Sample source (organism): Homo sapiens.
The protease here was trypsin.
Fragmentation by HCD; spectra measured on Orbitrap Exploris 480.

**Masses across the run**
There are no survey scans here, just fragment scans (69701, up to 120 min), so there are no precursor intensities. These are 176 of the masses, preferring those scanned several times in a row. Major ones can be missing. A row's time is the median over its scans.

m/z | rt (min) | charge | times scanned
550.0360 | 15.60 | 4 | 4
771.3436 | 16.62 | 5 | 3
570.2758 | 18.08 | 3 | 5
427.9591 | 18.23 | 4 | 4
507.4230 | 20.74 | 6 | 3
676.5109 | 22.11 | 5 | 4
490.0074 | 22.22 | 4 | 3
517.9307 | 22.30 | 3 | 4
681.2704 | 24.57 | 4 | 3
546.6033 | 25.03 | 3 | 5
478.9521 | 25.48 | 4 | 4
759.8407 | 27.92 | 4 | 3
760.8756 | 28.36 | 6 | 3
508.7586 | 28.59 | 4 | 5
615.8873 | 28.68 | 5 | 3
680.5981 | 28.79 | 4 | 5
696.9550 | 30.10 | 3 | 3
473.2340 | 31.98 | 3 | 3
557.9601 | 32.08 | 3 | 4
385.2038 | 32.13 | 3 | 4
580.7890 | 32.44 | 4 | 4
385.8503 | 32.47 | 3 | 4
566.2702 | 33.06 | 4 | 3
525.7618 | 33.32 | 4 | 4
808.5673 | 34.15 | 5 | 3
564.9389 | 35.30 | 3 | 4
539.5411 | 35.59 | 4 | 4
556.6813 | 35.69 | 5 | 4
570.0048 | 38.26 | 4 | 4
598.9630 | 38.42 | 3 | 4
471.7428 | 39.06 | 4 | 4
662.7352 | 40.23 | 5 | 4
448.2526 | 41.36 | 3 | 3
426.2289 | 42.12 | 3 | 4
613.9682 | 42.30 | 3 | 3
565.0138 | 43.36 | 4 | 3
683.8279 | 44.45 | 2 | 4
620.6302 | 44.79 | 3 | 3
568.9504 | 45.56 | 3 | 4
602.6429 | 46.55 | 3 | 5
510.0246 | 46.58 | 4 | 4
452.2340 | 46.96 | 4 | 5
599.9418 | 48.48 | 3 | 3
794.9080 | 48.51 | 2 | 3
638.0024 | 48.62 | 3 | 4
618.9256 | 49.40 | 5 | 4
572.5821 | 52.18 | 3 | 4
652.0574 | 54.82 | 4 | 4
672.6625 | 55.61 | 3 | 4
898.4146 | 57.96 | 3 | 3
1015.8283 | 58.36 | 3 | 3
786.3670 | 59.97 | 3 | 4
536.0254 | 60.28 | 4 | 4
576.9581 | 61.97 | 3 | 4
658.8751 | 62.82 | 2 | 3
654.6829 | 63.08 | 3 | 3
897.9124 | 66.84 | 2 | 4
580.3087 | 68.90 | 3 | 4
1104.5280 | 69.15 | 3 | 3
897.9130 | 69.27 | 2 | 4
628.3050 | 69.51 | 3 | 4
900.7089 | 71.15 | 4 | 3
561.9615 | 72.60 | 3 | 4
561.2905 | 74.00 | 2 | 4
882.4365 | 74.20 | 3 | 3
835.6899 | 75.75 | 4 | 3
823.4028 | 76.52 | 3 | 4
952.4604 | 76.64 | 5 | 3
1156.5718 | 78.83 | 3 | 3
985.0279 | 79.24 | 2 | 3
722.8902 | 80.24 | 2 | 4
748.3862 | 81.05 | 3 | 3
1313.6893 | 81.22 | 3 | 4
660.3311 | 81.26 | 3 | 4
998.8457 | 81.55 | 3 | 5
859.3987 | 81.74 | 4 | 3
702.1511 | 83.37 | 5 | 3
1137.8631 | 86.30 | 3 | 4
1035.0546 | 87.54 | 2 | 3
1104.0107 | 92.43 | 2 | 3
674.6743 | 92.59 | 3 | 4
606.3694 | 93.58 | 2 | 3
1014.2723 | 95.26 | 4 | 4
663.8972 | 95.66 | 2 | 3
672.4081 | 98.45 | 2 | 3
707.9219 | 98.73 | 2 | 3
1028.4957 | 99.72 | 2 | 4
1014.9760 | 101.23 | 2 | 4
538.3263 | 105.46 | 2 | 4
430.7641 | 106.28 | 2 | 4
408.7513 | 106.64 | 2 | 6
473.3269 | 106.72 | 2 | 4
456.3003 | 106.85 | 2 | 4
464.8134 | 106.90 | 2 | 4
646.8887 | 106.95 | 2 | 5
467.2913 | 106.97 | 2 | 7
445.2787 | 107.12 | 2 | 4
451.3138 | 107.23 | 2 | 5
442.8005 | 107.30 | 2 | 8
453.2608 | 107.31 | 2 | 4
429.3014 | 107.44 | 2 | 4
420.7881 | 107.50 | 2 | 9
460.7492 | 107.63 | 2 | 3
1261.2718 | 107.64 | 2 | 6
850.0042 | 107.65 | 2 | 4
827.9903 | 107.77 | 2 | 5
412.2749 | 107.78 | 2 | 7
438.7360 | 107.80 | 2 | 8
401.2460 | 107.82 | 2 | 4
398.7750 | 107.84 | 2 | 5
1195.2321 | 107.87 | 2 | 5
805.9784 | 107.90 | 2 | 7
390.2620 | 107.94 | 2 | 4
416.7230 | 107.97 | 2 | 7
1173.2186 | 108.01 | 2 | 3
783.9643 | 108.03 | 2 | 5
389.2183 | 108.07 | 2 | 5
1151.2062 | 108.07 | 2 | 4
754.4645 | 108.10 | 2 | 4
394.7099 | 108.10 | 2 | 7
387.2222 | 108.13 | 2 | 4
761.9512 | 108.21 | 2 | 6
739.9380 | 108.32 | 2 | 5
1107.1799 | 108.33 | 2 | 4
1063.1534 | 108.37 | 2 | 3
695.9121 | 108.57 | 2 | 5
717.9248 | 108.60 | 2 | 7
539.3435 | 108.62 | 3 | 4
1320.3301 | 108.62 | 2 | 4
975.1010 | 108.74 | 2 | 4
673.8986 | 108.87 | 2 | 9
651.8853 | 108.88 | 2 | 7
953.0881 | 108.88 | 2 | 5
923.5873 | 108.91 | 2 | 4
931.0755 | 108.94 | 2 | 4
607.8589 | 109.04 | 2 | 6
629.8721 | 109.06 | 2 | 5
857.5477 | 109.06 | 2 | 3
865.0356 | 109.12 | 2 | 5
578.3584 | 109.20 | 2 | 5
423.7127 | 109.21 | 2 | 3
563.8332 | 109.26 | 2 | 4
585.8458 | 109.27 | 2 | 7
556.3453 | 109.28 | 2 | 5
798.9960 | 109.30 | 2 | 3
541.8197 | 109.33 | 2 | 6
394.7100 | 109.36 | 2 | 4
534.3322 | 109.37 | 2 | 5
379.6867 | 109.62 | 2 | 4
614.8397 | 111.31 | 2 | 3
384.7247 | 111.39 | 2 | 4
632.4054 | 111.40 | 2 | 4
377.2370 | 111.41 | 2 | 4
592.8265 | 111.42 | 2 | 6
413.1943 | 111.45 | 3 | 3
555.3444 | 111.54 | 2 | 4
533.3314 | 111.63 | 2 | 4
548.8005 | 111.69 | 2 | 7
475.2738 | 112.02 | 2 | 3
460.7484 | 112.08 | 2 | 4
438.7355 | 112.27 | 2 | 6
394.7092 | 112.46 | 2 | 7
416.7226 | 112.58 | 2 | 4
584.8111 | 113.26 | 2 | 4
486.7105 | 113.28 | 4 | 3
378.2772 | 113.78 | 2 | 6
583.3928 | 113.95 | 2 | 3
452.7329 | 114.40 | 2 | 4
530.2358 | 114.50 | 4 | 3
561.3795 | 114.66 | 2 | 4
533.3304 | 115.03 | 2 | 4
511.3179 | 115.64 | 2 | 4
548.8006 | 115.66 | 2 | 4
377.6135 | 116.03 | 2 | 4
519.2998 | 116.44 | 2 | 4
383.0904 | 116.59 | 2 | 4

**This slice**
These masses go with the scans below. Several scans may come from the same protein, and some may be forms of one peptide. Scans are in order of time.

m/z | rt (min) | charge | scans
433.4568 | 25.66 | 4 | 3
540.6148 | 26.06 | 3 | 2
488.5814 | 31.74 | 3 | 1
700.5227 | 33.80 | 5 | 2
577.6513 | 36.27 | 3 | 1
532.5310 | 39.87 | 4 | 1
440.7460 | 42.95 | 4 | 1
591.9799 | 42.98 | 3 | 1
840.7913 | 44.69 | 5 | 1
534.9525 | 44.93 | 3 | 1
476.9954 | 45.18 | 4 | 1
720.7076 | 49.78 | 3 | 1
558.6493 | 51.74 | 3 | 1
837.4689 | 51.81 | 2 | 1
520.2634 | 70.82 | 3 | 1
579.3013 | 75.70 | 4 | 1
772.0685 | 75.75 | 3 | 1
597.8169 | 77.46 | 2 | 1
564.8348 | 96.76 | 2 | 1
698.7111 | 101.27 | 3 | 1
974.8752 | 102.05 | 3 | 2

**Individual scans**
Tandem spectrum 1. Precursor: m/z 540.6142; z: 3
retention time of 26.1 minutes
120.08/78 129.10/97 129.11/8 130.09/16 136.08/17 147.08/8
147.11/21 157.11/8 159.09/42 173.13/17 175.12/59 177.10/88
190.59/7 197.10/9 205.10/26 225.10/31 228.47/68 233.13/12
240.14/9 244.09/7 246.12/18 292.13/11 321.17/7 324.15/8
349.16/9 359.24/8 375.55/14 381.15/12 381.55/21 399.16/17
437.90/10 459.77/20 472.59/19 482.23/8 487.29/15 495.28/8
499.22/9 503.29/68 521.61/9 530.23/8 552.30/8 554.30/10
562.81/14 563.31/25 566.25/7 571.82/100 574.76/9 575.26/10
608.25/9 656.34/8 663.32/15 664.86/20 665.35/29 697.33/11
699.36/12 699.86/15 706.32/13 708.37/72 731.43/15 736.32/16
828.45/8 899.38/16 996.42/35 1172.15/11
Interpretation: GFSWHSHLVTHRR (99%)
Source protein: Transcriptional repressor RHIT (ZNF205, O95201)
Annotation:
ion	m/z
y9²⁺	571.82
a2	177.10
immonium F	120.08
y11²⁺	708.37
y8²⁺	503.29
y1	175.12
immonium W	159.09
int HS	225.10
y10²⁺ iso1	665.35
b2	205.10
y9-NH3²⁺	563.31
y10²⁺	664.86
y7²⁺	459.77
y11³⁺	472.59
y11-NH3²⁺	699.86
y9-H2O²⁺	562.81
b3	292.13
int HS-CO	197.10
y12³⁺	521.61
immonium R	129.11
int WH	324.15
y10-NH3²⁺	656.34
y1-H2O	157.11
y4-NH3	552.30

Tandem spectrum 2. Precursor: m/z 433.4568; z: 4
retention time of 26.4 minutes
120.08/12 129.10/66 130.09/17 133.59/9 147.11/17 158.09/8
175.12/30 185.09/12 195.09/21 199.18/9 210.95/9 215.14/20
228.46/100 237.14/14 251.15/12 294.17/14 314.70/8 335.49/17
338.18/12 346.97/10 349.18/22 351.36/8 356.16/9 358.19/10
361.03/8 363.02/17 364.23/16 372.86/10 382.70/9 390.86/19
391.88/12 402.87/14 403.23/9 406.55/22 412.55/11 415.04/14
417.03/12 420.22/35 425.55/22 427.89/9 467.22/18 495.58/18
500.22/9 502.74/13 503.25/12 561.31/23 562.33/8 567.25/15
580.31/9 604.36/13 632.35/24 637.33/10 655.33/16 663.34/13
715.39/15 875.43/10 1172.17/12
Interpretation: RHPTYHPDM[Oxidation]IEYR (99%)
Source protein: Krueppel-like factor 14 (KLF14, Q8TD94)
Annotation:
ion	m/z
y1	175.12
y3	467.22
b8³⁺	335.49
b5	655.33
b9-H2O²⁺	567.25
b2	294.17
b8²⁺	502.74
y2	338.18
y7-CH4SO	875.43
b5-H2O	637.33
y4	580.31
y1-NH3	158.09

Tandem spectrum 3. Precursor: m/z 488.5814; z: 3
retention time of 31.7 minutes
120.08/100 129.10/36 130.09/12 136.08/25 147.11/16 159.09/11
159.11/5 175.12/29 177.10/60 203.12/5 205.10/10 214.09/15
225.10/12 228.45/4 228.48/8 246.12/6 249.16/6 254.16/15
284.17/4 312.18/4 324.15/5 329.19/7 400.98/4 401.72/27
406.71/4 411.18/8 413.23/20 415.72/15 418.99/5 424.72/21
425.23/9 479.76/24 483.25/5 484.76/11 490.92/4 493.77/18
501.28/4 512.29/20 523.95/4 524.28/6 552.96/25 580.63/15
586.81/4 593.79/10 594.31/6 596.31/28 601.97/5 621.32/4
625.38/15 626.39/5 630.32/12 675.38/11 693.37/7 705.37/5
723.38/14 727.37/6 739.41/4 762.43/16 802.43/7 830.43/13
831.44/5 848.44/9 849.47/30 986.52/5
Against scan 1, the neutral mass is about 156.10 Da lighter. Recurring here: that scan's b2 and y1. Moved by the same mass, divided by the ion's charge: that scan's y9²⁺ to 493.77 (y8²⁺ here), y10²⁺ to 586.81 (y9²⁺ here), y11²⁺ to 630.32 (y10²⁺ here).
Interpretation: GFSWHSHLVTHR (99%)
Source protein: Transcriptional repressor RHIT (ZNF205, O95201)
Annotation:
ion	m/z
immonium F	120.08
a2	177.10
y7	849.47
y1	175.12
y3	413.23
y4	512.29
y8²⁺	493.77
y6	762.43
y5	625.38
y10²⁺	630.32
int HS	225.10
immonium W	159.09
y8-H2O²⁺	484.76
b2	205.10
b7-H2O²⁺	411.18
y8	986.52
int WH	324.15
y10-H2O²⁺	621.32
y2	312.18
y9²⁺	586.81

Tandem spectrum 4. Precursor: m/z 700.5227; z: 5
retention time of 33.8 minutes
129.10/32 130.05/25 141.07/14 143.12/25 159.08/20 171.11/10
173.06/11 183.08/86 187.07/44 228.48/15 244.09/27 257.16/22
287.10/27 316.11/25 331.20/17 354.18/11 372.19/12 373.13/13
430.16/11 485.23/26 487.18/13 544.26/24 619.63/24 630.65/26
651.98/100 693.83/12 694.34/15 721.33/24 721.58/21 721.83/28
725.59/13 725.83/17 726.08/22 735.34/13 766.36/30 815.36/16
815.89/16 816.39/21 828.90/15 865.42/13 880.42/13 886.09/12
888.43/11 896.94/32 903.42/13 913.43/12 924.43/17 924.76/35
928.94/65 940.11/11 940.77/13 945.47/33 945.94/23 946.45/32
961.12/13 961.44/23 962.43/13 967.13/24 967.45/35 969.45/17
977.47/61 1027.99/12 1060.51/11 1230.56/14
Interpretation: [Acetyl]-SADGGGIQDTQDKETPPEVPDRGHPHQEM[Oxidation]PSK (99%)
Source protein: Transcriptional repressor RHIT (ZNF205, O95201)
Annotation:
ion	m/z
y17³⁺	651.98
b2-H2O	183.08
y16²⁺	928.94
y17²⁺	977.47
int AD	187.07
y24³⁺ iso1	924.76
y17-CH4SO²⁺	945.47
y16-CH4SO²⁺	896.94
y1-H2O	129.10
y13²⁺	766.36
int DGGG	287.10
int QD	244.09
y8²⁺	485.23
b1	130.05
b3	316.11
int GI-CO	143.12
y25³⁺	967.13
y16³⁺	619.63
y14³⁺	544.26
y14²⁺ iso1	816.39
int AD-CO	159.08
y8	969.45
y3	331.20
y24³⁺	924.43
y14²⁺	815.89
b6	487.18
y6	735.34
b4	373.13
y15²⁺	880.42
int QDK	372.19
y18²⁺	1027.99
y23³⁺	886.09
b5	430.16
int DG	173.06
int GI	171.11

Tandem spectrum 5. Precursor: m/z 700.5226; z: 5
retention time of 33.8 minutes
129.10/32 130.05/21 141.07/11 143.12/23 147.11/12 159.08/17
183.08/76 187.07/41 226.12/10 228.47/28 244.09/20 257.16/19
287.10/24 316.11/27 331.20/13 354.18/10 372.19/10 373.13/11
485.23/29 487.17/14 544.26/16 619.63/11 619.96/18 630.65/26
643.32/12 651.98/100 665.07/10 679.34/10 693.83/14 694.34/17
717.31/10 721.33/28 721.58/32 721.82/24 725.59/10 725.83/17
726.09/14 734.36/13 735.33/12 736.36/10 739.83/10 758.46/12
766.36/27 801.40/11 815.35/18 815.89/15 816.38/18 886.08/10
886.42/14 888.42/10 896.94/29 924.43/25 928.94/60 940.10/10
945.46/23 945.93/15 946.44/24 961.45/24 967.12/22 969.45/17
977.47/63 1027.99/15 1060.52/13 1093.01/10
The same precursor as scan 4 and at about the same time. The peaks in common include scan 4's y16²⁺, y16³⁺, y17²⁺, y17³⁺, y18²⁺, y23³⁺, y24³⁺ and y25³⁺.
Interpretation: [Acetyl]-SADGGGIQDTQDKETPPEVPDRGHPHQEM[Oxidation]PSK (99%)
Source protein: Transcriptional repressor RHIT (ZNF205, O95201)
Annotation:
ion	m/z
y17³⁺	651.98
b2-H2O	183.08
y17²⁺	977.47
y16²⁺	928.94
int AD	187.07
y1-H2O	129.10
y8²⁺	485.23
y16-CH4SO²⁺	896.94
y13²⁺	766.36
b3	316.11
y24³⁺	924.43
int DGGG	287.10
y17-CH4SO²⁺	945.46
y25³⁺	967.12
b1	130.05
int QD	244.09
y16³⁺ iso1	619.96
int AD-CO	159.08
y8	969.45
y14³⁺	544.26
y14²⁺	815.89
y18²⁺	1027.99
b6	487.17
y3	331.20
y13-CH4SO²⁺	734.36
y6	735.33
y1	147.11
b4	373.13
y16³⁺	619.63
y6-H2O	717.31
y23³⁺	886.08
int QDK	372.19

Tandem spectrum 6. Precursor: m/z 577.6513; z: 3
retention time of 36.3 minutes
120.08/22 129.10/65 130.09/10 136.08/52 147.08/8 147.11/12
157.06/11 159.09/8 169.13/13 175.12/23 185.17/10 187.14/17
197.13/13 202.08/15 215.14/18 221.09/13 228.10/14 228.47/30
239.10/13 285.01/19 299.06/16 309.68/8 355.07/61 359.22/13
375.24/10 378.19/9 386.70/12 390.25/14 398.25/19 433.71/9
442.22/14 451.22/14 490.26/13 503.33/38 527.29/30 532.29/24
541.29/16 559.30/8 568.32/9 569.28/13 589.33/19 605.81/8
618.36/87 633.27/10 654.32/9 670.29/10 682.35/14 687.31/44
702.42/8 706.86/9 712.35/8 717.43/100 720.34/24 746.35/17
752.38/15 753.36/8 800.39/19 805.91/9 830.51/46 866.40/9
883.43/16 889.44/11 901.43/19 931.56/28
Interpretation: SNNKENITIVDISRK (99%)
Source protein: Transmembrane protein 126A (TMEM126A, Q9H061)
Annotation:
ion	m/z
y6	717.43
y5	618.36
y1-H2O	129.10
y7	830.51
b6	687.31
y4	503.33
y8	931.56
b8	901.43
b7	800.39
int IT	215.14
int IT-CO	187.14
b8-H2O	883.43
b2	202.08
b8²⁺	451.22
b8-H2O²⁺	442.22
y3	390.25
y6²⁺	359.22
int IT-H2O	197.13
y1	147.11
b6-NH3	670.29
y1-NH3	130.09
b11-H2O²⁺	605.81
y5²⁺	309.68

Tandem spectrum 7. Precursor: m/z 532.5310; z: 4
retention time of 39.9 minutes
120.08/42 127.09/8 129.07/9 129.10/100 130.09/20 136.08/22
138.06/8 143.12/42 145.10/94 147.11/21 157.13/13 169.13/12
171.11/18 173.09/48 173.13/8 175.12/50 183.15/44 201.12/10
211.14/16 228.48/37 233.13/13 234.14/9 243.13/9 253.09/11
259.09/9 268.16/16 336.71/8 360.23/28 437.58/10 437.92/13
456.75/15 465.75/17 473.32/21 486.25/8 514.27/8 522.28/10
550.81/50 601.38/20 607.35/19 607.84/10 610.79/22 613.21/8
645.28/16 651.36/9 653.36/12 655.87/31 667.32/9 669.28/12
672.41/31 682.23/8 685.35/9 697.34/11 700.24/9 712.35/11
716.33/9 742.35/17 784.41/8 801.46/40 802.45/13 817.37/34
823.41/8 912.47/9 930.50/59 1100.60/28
Interpretation: TAGQKDSEPLGIEEAQIGKR (99%)
Source protein: DNA-directed RNA polymerase I subunit RPA1 (POLR1A, O95602)
Annotation:
ion	m/z
a2	145.10
y8	930.50
y10²⁺	550.81
y1	175.12
b2	173.09
int PL-CO	183.15
int LG-CO	143.12
y7	801.46
b8	817.37
y6	672.41
y12²⁺	655.87
y3	360.23
y10	1100.60
y4	473.32
y5	601.38
y11²⁺	607.35
int LG	171.11
y8²⁺	465.75
int PL	211.14
int PLG	268.16
y8-H2O²⁺	456.75
y12³⁺ iso1	437.92
y12³⁺	437.58
int EE	259.09
int IE	243.13
int AG	129.07
y6²⁺	336.71

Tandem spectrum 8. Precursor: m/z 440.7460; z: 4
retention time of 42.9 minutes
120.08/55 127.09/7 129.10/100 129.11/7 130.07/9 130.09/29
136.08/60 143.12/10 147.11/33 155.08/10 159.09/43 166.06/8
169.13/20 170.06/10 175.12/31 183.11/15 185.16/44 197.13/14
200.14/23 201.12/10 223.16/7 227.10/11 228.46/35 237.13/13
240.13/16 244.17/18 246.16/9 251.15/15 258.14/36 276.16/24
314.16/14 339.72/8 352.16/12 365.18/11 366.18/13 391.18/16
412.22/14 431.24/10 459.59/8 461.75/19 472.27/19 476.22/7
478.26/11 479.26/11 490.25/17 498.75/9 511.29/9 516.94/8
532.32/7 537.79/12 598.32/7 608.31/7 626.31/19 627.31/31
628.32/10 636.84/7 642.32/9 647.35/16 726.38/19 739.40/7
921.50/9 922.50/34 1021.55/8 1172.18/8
Interpretation: VLDGPEKVPVVHVDEK (99%)
Source protein: Nuclear pore membrane glycoprotein 210 (NUP210, Q8TEM1)
Annotation:
ion	m/z
y1-H2O	129.10
a2	185.16
y2-H2O	258.14
y8	922.50
y1	147.11
y5	627.31
y1-NH3	130.09
y2	276.16
y8²⁺	461.75
y6	726.38
y4	490.25
y3	391.18
int PVVHVD	647.35
int GPEK	412.22
y5²⁺	314.16
int HVD	352.16
y13³⁺	478.26
y9²⁺	511.29
b7	739.40
int PVVHV	532.32

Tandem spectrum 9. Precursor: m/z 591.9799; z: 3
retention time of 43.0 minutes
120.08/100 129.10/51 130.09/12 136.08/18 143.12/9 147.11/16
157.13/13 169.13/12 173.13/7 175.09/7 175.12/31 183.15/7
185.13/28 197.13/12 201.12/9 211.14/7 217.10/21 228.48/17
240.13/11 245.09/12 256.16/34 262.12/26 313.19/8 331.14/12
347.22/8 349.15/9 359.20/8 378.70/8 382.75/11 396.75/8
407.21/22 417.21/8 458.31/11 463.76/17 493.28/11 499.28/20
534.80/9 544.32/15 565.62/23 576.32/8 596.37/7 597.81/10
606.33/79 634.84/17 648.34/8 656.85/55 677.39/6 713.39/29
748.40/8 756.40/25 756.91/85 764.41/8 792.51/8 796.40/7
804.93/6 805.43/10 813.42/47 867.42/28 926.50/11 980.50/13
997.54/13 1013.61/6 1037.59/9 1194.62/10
Interpretation: unknown

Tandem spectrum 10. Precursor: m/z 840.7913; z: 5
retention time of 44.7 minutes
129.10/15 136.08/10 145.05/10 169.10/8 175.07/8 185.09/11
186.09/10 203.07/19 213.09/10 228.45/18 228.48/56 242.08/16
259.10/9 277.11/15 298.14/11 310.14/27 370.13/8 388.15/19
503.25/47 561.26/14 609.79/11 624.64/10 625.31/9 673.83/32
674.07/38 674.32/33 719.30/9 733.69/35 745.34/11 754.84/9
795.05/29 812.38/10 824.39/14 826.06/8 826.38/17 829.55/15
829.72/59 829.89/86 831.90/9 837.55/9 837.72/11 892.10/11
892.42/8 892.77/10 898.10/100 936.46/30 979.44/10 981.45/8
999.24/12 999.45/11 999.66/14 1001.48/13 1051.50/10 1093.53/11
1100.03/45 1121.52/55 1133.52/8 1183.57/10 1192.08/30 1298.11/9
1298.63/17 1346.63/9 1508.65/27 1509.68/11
Interpretation: DSGQPAEPDRTPDAAPPDPSPTEPQEYRVPEKPNEEEK (90%)
Source protein: Transcriptional repressor RHIT (ZNF205, O95201)
Annotation:
ion	m/z
y23³⁺	898.10
y18²⁺	1100.03
y18³⁺	733.69
y15²⁺	936.46
y20²⁺	1192.08
y20³⁺	795.05
int PPD	310.14
b15	1508.65
b2	203.07
b4	388.15
b3-H2O	242.08
y1-H2O	129.10
int PAE	298.14
y6	745.34
immonium Y	136.08
y15³⁺	624.64
y20-NH3²⁺	1183.57
y17²⁺	1051.50
b14²⁺	719.30
b15²⁺	754.84
y22²⁺	1298.11
y23²⁺	1346.63
a2	175.07
b4-H2O	370.13

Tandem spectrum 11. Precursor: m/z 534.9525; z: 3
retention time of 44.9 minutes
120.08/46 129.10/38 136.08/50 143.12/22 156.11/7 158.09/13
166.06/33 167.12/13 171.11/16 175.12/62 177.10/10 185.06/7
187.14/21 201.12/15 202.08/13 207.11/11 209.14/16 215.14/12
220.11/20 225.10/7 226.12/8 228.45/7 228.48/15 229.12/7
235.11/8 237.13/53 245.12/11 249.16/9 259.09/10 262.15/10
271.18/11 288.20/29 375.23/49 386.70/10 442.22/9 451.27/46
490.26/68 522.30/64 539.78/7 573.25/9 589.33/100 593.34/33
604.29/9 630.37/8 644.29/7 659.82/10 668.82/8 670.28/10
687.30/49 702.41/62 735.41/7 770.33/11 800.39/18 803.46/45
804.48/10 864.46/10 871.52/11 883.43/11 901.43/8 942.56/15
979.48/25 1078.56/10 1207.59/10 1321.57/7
Compared with scan 6, this peptide measures about 128.10 Da lighter. The peaks in common include that scan's b2, b6, b7 and b8. Shifted by that mass: that scan's y3 to 262.15 (y2 here), y4 to 375.23 (y3 here), y5 to 490.26 (y4 here), y6 to 589.33 (y5 here), y7 to 702.41 (y6 here).
Interpretation: SNNKENITIVDISR (99%)
Source protein: Transmembrane protein 126A (TMEM126A, Q9H061)
Annotation:
ion	m/z
y5	589.33
y4	490.26
y6	702.41
y1	175.12
y3	375.23
b6	687.30
y7	803.46
int IT-CO	187.14
b7	800.39
int IS	201.12
y1-NH3	158.09
b2	202.08
int IT	215.14
y2-NH3	245.12
b8-H2O	883.43
y2	262.15
b6-NH3	670.28
b8-H2O²⁺	442.22
b8	901.43
b2-NH3	185.06
int DI	229.12

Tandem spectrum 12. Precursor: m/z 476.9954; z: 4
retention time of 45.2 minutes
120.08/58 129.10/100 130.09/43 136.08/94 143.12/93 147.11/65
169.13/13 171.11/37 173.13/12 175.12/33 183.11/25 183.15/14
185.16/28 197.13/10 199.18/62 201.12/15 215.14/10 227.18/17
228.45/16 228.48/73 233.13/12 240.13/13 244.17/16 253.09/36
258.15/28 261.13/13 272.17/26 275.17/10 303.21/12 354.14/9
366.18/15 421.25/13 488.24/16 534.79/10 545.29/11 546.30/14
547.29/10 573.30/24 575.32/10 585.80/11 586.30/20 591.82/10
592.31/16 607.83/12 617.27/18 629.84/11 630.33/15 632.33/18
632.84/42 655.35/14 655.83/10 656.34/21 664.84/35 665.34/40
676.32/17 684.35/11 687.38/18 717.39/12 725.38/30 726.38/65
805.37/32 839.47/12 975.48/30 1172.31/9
Interpretation: LDHTQQNFYRDVLQK (90%)
Source protein: Transcriptional repressor RHIT (ZNF205, O95201)
Annotation:
ion	m/z
y1-H2O	129.10
immonium Y	136.08
y1	147.11
immonium F	120.08
y1-NH3	130.09
y2-NH3	258.15
y4²⁺	244.17
a2	201.12
b3	366.18
y2	275.17
y9²⁺	591.82
y8²⁺	534.79
int DHT	354.14

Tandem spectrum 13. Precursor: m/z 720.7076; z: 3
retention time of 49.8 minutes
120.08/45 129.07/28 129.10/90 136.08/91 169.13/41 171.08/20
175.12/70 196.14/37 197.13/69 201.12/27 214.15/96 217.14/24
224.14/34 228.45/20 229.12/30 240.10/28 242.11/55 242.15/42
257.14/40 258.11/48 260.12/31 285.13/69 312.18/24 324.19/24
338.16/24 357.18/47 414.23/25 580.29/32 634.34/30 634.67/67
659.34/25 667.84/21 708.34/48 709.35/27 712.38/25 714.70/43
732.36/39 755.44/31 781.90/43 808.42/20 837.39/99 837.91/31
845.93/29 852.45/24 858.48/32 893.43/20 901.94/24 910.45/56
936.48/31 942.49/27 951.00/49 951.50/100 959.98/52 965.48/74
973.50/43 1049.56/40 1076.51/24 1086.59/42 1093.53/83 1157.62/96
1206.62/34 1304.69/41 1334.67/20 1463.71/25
Interpretation: QLVEQVEQIQKEQNYQR (99%)
Source protein: Transmembrane emp24 domain-containing protein 9 (TMED9, Q9BVK6)
Annotation:
ion	m/z
y6	837.39
a2	214.15
immonium Y	136.08
y8	1093.53
y7	965.48
y1	175.12
y14²⁺	910.45
y15²⁺	959.98
int EQ	258.11
y5	708.34
int VEQ	357.18
parent-H2O³⁺	714.70
y12²⁺	781.90
b2	242.15
b9-H2O	1049.56
y11²⁺	732.36
y9	1206.62
b2-H2O	224.14
y4	580.29
b8-H2O	936.48
int VE	229.12
y13²⁺	845.93
int EQ-H2O	240.10
int VE-CO	201.12
y10-NH3²⁺	659.34
y11	1463.71
y14-NH3²⁺	901.94
b3-NH3	324.19
y8-NH3	1076.51
y10²⁺	667.84
y10	1334.67
b7-H2O	808.42
Likely also present: HFALDAAATVAAQR/2 at m/z 721.38, with b2 285.13, y9 858.48, y10 973.50, y11 1086.59, y12 1157.62, y13 1304.69

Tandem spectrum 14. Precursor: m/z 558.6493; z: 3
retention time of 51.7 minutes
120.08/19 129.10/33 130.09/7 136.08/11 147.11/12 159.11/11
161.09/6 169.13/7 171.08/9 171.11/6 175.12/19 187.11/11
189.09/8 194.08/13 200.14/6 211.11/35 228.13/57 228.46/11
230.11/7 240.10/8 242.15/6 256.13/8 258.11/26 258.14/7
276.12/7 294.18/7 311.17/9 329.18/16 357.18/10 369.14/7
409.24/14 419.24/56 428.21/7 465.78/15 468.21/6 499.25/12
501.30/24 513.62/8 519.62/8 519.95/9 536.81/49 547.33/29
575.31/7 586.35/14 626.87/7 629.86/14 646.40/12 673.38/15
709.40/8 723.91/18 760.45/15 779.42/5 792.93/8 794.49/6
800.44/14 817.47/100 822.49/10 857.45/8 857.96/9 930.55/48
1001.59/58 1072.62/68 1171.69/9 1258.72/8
Interpretation: VQTSSVAALGNVKPFR (99%)
Source protein: Transcriptional repressor RHIT (ZNF205, O95201)
Annotation:
ion	m/z
y7	817.47
y10	1072.62
y9	1001.59
b2	228.13
y3	419.24
y10²⁺	536.81
y8	930.55
b2-NH3	211.11
y4	547.33
int TSS-H2O	258.11
y9²⁺	501.30
y1	175.12
immonium F	120.08
y14²⁺	723.91
b3	329.18
y6	760.45
y13²⁺	673.38
y8²⁺	465.78
y7²⁺	409.24
y12²⁺	629.86
y7-NH3	800.44
y11²⁺	586.35
y5	646.40
int SV	187.11
int SV-CO	159.11
b3-H2O	311.17
int TS-H2O	171.08
y11	1171.69
int TS	189.09
y12	1258.72
int TSS	276.12
int SVA	258.14
int QT	230.11
int VAA	242.15
a2	200.14
int TS-CO	161.09
int VA	171.11
y15-NH3²⁺	779.42

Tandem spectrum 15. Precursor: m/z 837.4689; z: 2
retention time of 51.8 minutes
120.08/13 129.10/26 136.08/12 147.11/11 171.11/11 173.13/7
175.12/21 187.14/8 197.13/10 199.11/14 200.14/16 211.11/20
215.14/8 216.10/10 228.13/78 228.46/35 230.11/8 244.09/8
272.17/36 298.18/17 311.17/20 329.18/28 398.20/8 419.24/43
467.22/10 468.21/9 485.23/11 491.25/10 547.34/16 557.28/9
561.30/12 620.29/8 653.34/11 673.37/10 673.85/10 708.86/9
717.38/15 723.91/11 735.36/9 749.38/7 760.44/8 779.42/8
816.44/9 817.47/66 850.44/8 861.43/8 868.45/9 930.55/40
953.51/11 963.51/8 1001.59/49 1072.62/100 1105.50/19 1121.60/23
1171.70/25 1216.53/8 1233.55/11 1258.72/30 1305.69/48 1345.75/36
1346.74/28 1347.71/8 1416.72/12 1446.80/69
The same neutral mass as scan 14, in a different charge state and at about the same time. Shared peaks include that scan's y6, y7, y8, y9, y10, y11, y12 and y14²⁺.
Interpretation: VQTSSVAALGNVKPFR (99%)
Source protein: Transcriptional repressor RHIT (ZNF205, O95201)
Annotation:
ion	m/z
y10	1072.62
b2	228.13
y14	1446.80
y7	817.47
y9	1001.59
y3	419.24
y8	930.55
y13	1345.75
y12	1258.72
b3	329.18
y11	1171.70
y1	175.12
b2-NH3	211.11
b3-H2O	311.17
y4	547.34
a2	200.14
immonium F	120.08
int VA	171.11
y14²⁺	723.91
b5-H2O	485.23
int QT	230.11
y6	760.44
b4-H2O	398.20
y15-NH3²⁺	779.42
Likely also present: TPVVQNAASIVQPSPAHVGQQGLSK/3 at m/z 838.45, with y1 147.11, b2 199.11, b3 298.18, y7 717.38, b9 868.45, y11 1121.60, y13 1305.69

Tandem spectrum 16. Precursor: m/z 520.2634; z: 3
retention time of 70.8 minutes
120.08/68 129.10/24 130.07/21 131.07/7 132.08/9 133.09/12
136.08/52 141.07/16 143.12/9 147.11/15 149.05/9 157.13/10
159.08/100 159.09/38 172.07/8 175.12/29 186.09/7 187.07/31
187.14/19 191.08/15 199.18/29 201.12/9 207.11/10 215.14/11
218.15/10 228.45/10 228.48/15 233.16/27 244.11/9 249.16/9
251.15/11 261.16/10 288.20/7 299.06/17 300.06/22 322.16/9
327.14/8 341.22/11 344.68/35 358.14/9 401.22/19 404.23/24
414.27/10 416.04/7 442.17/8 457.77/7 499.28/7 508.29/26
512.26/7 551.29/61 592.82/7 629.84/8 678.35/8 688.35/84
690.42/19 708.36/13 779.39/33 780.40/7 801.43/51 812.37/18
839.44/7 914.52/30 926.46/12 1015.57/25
Interpretation: DANGWTLLHFSAAR (99%)
Source protein: Ankyrin repeat and SOCS box protein 7 (ASB7, Q9H672)
Annotation:
ion	m/z
a2	159.08
y6	688.35
immonium F	120.08
y5	551.29
y7	801.43
immonium W	159.09
y6²⁺	344.68
b2	187.07
y8	914.52
y1	175.12
y9²⁺	508.29
y9	1015.57
y4	404.23
y7²⁺	401.22
int TL-CO	187.14
int TL	215.14
int LH	251.15
int GW	244.11
int NG	172.07
y11²⁺	629.84
y12-NH3²⁺	678.35
y8²⁺	457.77
y9-H2O²⁺	499.28
y10-NH3²⁺	592.82
int AN	186.09

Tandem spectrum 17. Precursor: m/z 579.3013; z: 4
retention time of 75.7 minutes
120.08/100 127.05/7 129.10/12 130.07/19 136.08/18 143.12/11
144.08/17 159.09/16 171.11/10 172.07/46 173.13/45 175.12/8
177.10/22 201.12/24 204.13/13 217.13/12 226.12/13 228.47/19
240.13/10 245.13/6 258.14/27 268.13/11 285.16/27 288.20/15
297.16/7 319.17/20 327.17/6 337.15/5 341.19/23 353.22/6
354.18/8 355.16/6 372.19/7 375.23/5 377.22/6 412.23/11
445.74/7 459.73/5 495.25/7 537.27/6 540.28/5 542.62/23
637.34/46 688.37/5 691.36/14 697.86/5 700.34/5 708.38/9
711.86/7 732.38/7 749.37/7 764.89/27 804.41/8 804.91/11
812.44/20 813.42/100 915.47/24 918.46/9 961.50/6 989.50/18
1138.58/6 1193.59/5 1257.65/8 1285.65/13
Interpretation: NGLSLGFPFSRPFWAPQAHGK (99%)
Source protein: Transcriptional repressor RHIT (ZNF205, O95201)
Annotation:
ion	m/z
y14²⁺	813.42
immonium F	120.08
b2	172.07
y6	637.34
int LS-CO	173.13
b3	285.16
int GLS	258.14
y13²⁺	764.89
int LS	201.12
y16²⁺	915.47
y3	341.19
y14³⁺	542.62
y6²⁺	319.17
a2	144.08
immonium W	159.09
y12²⁺	691.36
int PQ	226.12
y2	204.13
int FP-CO	217.13
y1-H2O	129.10
int GL-CO	143.12
b3-NH3	268.13
y14-NH3²⁺	804.91
y4	412.23
int GLS-H2O	240.13
int GL	171.11
y7	708.38
b4-H2O	354.18
y14-H2O²⁺	804.41
b4	372.19
int PFSRPF	732.38
int APQ	297.16
int FP	245.13
b4-NH3	355.16
y10	1138.58
y5	540.28

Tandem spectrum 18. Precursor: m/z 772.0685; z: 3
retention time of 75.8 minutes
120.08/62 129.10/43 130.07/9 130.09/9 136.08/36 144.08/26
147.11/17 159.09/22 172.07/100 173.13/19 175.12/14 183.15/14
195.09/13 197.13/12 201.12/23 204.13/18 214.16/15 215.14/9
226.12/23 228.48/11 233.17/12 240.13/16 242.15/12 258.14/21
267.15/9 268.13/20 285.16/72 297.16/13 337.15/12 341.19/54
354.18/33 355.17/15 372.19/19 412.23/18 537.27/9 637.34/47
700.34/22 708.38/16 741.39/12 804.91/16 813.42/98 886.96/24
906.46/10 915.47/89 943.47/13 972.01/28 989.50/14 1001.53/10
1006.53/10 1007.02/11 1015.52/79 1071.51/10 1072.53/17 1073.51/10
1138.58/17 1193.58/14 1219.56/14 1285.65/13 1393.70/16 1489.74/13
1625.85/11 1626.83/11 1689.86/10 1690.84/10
The same neutral mass as scan 17, in a different charge state and at about the same time. Recurring here: that scan's y2, y3, y4, y6, y7, y10, y14²⁺ and y16²⁺.
Interpretation: NGLSLGFPFSRPFWAPQAHGK (99%)
Source protein: Transcriptional repressor RHIT (ZNF205, O95201)
Annotation:
ion	m/z
b2	172.07
y14²⁺	813.42
y16²⁺	915.47
y18²⁺	1015.52
b3	285.16
immonium F	120.08
y3	341.19
y6	637.34
y1-H2O	129.10
b4-H2O	354.18
y17²⁺	972.01
a2	144.08
y15²⁺	886.96
int PQ	226.12
int LS	201.12
immonium W	159.09
int GLS	258.14
b3-NH3	268.13
int LS-CO	173.13
b4	372.19
y2	204.13
y4	412.23
y10	1138.58
y1	147.11
int GLS-H2O	240.13
y14-NH3²⁺	804.91
y7	708.38
b4-NH3	355.17
int HG	195.09
int APQ	297.16
b17-NH3²⁺	943.47
y18-NH3²⁺	1007.02
y14	1625.85
y18-H2O²⁺	1006.53
y16-H2O²⁺	906.46
y1-NH3	130.09
b3-H2O	267.15

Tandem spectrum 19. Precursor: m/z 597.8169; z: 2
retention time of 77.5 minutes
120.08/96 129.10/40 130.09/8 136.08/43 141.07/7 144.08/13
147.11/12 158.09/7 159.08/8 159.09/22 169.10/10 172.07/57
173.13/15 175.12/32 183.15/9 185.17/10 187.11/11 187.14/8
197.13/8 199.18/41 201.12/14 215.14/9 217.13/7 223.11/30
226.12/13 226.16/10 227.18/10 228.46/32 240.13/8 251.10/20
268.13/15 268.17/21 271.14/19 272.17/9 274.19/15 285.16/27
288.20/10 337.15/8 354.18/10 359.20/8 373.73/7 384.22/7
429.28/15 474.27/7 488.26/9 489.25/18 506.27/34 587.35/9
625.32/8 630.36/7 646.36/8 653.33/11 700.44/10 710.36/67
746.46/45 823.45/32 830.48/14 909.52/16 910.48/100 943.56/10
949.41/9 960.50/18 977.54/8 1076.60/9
Against scan 18, the neutral mass is about 1119.56 Da lighter. Recurring here: scan 18's b2 and b3. Shifted by that mass: that scan's y14 to 506.27 (y4 here).
Interpretation: NGLSLGFPFSR (99%)
Source protein: Transcriptional repressor RHIT (ZNF205, O95201)
Annotation:
ion	m/z
y8	910.48
immonium F	120.08
y6	710.36
b2	172.07
y4	506.27
y1	175.12
y7	823.45
b3	285.16
y4-NH3	489.25
int LS-CO	173.13
b3-NH3	268.13
int LS	201.12
a2	144.08
y5	653.33
b4-H2O	354.18
y4-H2O	488.26
y1-NH3	158.09

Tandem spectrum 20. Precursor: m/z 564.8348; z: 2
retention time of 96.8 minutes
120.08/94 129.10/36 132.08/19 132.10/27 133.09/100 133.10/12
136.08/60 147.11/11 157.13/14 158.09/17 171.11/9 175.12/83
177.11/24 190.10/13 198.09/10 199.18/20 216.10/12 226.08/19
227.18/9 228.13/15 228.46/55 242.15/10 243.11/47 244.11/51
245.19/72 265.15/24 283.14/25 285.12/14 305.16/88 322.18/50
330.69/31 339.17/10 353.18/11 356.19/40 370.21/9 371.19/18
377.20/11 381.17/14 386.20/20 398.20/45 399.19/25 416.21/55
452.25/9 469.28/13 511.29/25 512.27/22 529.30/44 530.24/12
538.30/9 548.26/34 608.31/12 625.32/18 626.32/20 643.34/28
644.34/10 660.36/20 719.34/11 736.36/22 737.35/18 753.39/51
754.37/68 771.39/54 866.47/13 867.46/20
Interpretation: QSSILNQLLL (99%)
Source protein: Zinc finger protein 277 (ZNF277, Q9NRM2)
Annotation:
ion	m/z
y2	245.19
b7-NH3	754.37
b4	416.21
b7	771.39
b7-H2O	753.39
b4-H2O	398.20
b5	529.30
int LNQ	356.19
b6	643.34
y1	132.10
b4-NH3	399.19
b5-H2O	511.29
b5-NH3	512.27
b6-NH3	626.32
b8-NH3	867.46
b6-H2O	625.32
b3-H2O	285.12
int ILNQ	469.28
b8-H2O	866.47
b2	216.10
b2-H2O	198.09
y2-H2O	227.18

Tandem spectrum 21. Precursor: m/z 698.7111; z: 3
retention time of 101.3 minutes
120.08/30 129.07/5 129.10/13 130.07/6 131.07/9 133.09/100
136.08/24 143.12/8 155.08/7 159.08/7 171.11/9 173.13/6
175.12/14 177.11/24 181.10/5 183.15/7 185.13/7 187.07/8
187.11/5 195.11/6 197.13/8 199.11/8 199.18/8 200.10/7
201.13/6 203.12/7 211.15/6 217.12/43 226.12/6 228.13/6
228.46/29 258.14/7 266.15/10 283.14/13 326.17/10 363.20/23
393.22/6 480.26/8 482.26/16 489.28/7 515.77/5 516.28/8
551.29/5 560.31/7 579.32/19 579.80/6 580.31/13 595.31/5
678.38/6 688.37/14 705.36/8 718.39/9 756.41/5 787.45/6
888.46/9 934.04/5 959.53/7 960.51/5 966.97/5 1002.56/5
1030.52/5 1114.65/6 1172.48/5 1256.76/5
Interpretation: ALAM[Oxidation]LMLGAAAAGALATPPPAPT at M+1 (70%) or ALAMLM[Oxidation]LGAAAAGALATPPPAPT at M+1 (15%)
Source protein: Transcriptional repressor RHIT (ZNF205, O95201)
Annotation for the first candidate:
ion	m/z
y2	217.12
y6	579.32
y5	482.26
b9	888.46
y2-H2O	199.11
b5	516.28
b2	185.13
b11	1030.52

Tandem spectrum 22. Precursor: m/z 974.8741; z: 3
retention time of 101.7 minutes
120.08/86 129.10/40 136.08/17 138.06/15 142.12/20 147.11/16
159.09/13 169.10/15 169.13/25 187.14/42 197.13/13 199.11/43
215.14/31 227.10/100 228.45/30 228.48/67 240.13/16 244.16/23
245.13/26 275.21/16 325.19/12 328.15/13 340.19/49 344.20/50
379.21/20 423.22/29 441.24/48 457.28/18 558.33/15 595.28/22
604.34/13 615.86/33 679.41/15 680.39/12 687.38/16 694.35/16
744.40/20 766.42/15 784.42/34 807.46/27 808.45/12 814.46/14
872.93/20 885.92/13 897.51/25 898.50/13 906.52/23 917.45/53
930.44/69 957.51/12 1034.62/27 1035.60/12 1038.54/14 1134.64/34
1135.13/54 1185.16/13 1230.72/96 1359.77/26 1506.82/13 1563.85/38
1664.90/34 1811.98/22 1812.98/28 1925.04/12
Interpretation: LTPELTPFVLFTGFEPVQVQQYIKK (99%)
Source protein: PAX-interacting protein 1 (PAXIP1, Q6ZW49)
Annotation:
ion	m/z
y10	1230.72
immonium F	120.08
y19²⁺ iso1	1135.13
int PFV	344.20
int PEL	340.19
b4	441.24
a2	187.14
y1-H2O	129.10
b14	1563.85
y14	1664.90
y19²⁺	1134.64
y10²⁺	615.86
b2	215.14
b4-H2O	423.22
y15 iso1	1812.98
y6	807.46
y8	1034.62
b12	1359.77
y15	1811.98
int PFVL	457.28
immonium Y	136.08
y2	275.21
y1	147.11
y5	679.41
y12	1506.82
int TPE	328.15
y20²⁺	1185.16
b2-H2O	197.13
y16	1925.04
int PVQ	325.19
y11²⁺	680.39

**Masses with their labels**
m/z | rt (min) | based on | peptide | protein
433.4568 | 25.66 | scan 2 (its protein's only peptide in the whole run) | RHPTYHPDM[Oxidation]IEYR | KLF14 (rests on one peptide)
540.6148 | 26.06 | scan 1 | GFSWHSHLVTHRR | ZNF205
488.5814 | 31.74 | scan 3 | GFSWHSHLVTHR | ZNF205
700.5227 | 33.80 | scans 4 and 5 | [Acetyl]-SADGGGIQDTQDKETPPEVPDRGHPHQEM[Oxidation]PSK | ZNF205
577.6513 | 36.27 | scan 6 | SNNKENITIVDISRK | TMEM126A
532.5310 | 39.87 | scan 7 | TAGQKDSEPLGIEEAQIGKR | POLR1A
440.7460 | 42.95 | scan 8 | VLDGPEKVPVVHVDEK | NUP210
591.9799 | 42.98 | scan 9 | unknown | -
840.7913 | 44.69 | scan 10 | DSGQPAEPDRTPDAAPPDPSPTEPQEYRVPEKPNEEEK | ZNF205
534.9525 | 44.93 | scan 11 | SNNKENITIVDISR | TMEM126A
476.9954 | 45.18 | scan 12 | LDHTQQNFYRDVLQK | ZNF205
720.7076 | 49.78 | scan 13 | QLVEQVEQIQKEQNYQR | TMED9
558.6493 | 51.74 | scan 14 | VQTSSVAALGNVKPFR | ZNF205
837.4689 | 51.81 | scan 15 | VQTSSVAALGNVKPFR | ZNF205
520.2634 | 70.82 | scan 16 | DANGWTLLHFSAAR | ASB7
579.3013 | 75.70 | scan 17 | NGLSLGFPFSRPFWAPQAHGK | ZNF205
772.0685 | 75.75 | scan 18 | NGLSLGFPFSRPFWAPQAHGK | ZNF205
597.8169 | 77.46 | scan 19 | NGLSLGFPFSR | ZNF205
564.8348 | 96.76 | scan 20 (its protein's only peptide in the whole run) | QSSILNQLLL | ZNF277 (rests on one peptide)
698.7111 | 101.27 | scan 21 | ALAM[Oxidation]LMLGAAAAGALATPPPAPT at M+1 (site uncertain) | ZNF205
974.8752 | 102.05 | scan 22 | LTPELTPFVLFTGFEPVQVQQYIKK | PAXIP1

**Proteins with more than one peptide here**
- Scans 1, 3, 4, 5, 10, 12, 14, 15, 17, 18, 19 and 21: 9 peptides of Transcriptional repressor RHIT (ZNF205, O95201). These scans cover residues 2-33, 141-155, 157-177, 207-222, 250-287, 316-328 and 532-554 of its 554 residues.
- Scans 6 and 11: 2 peptides of Transmembrane protein 126A (TMEM126A, Q9H061). These scans cover residues 6-20 of its 195 residues.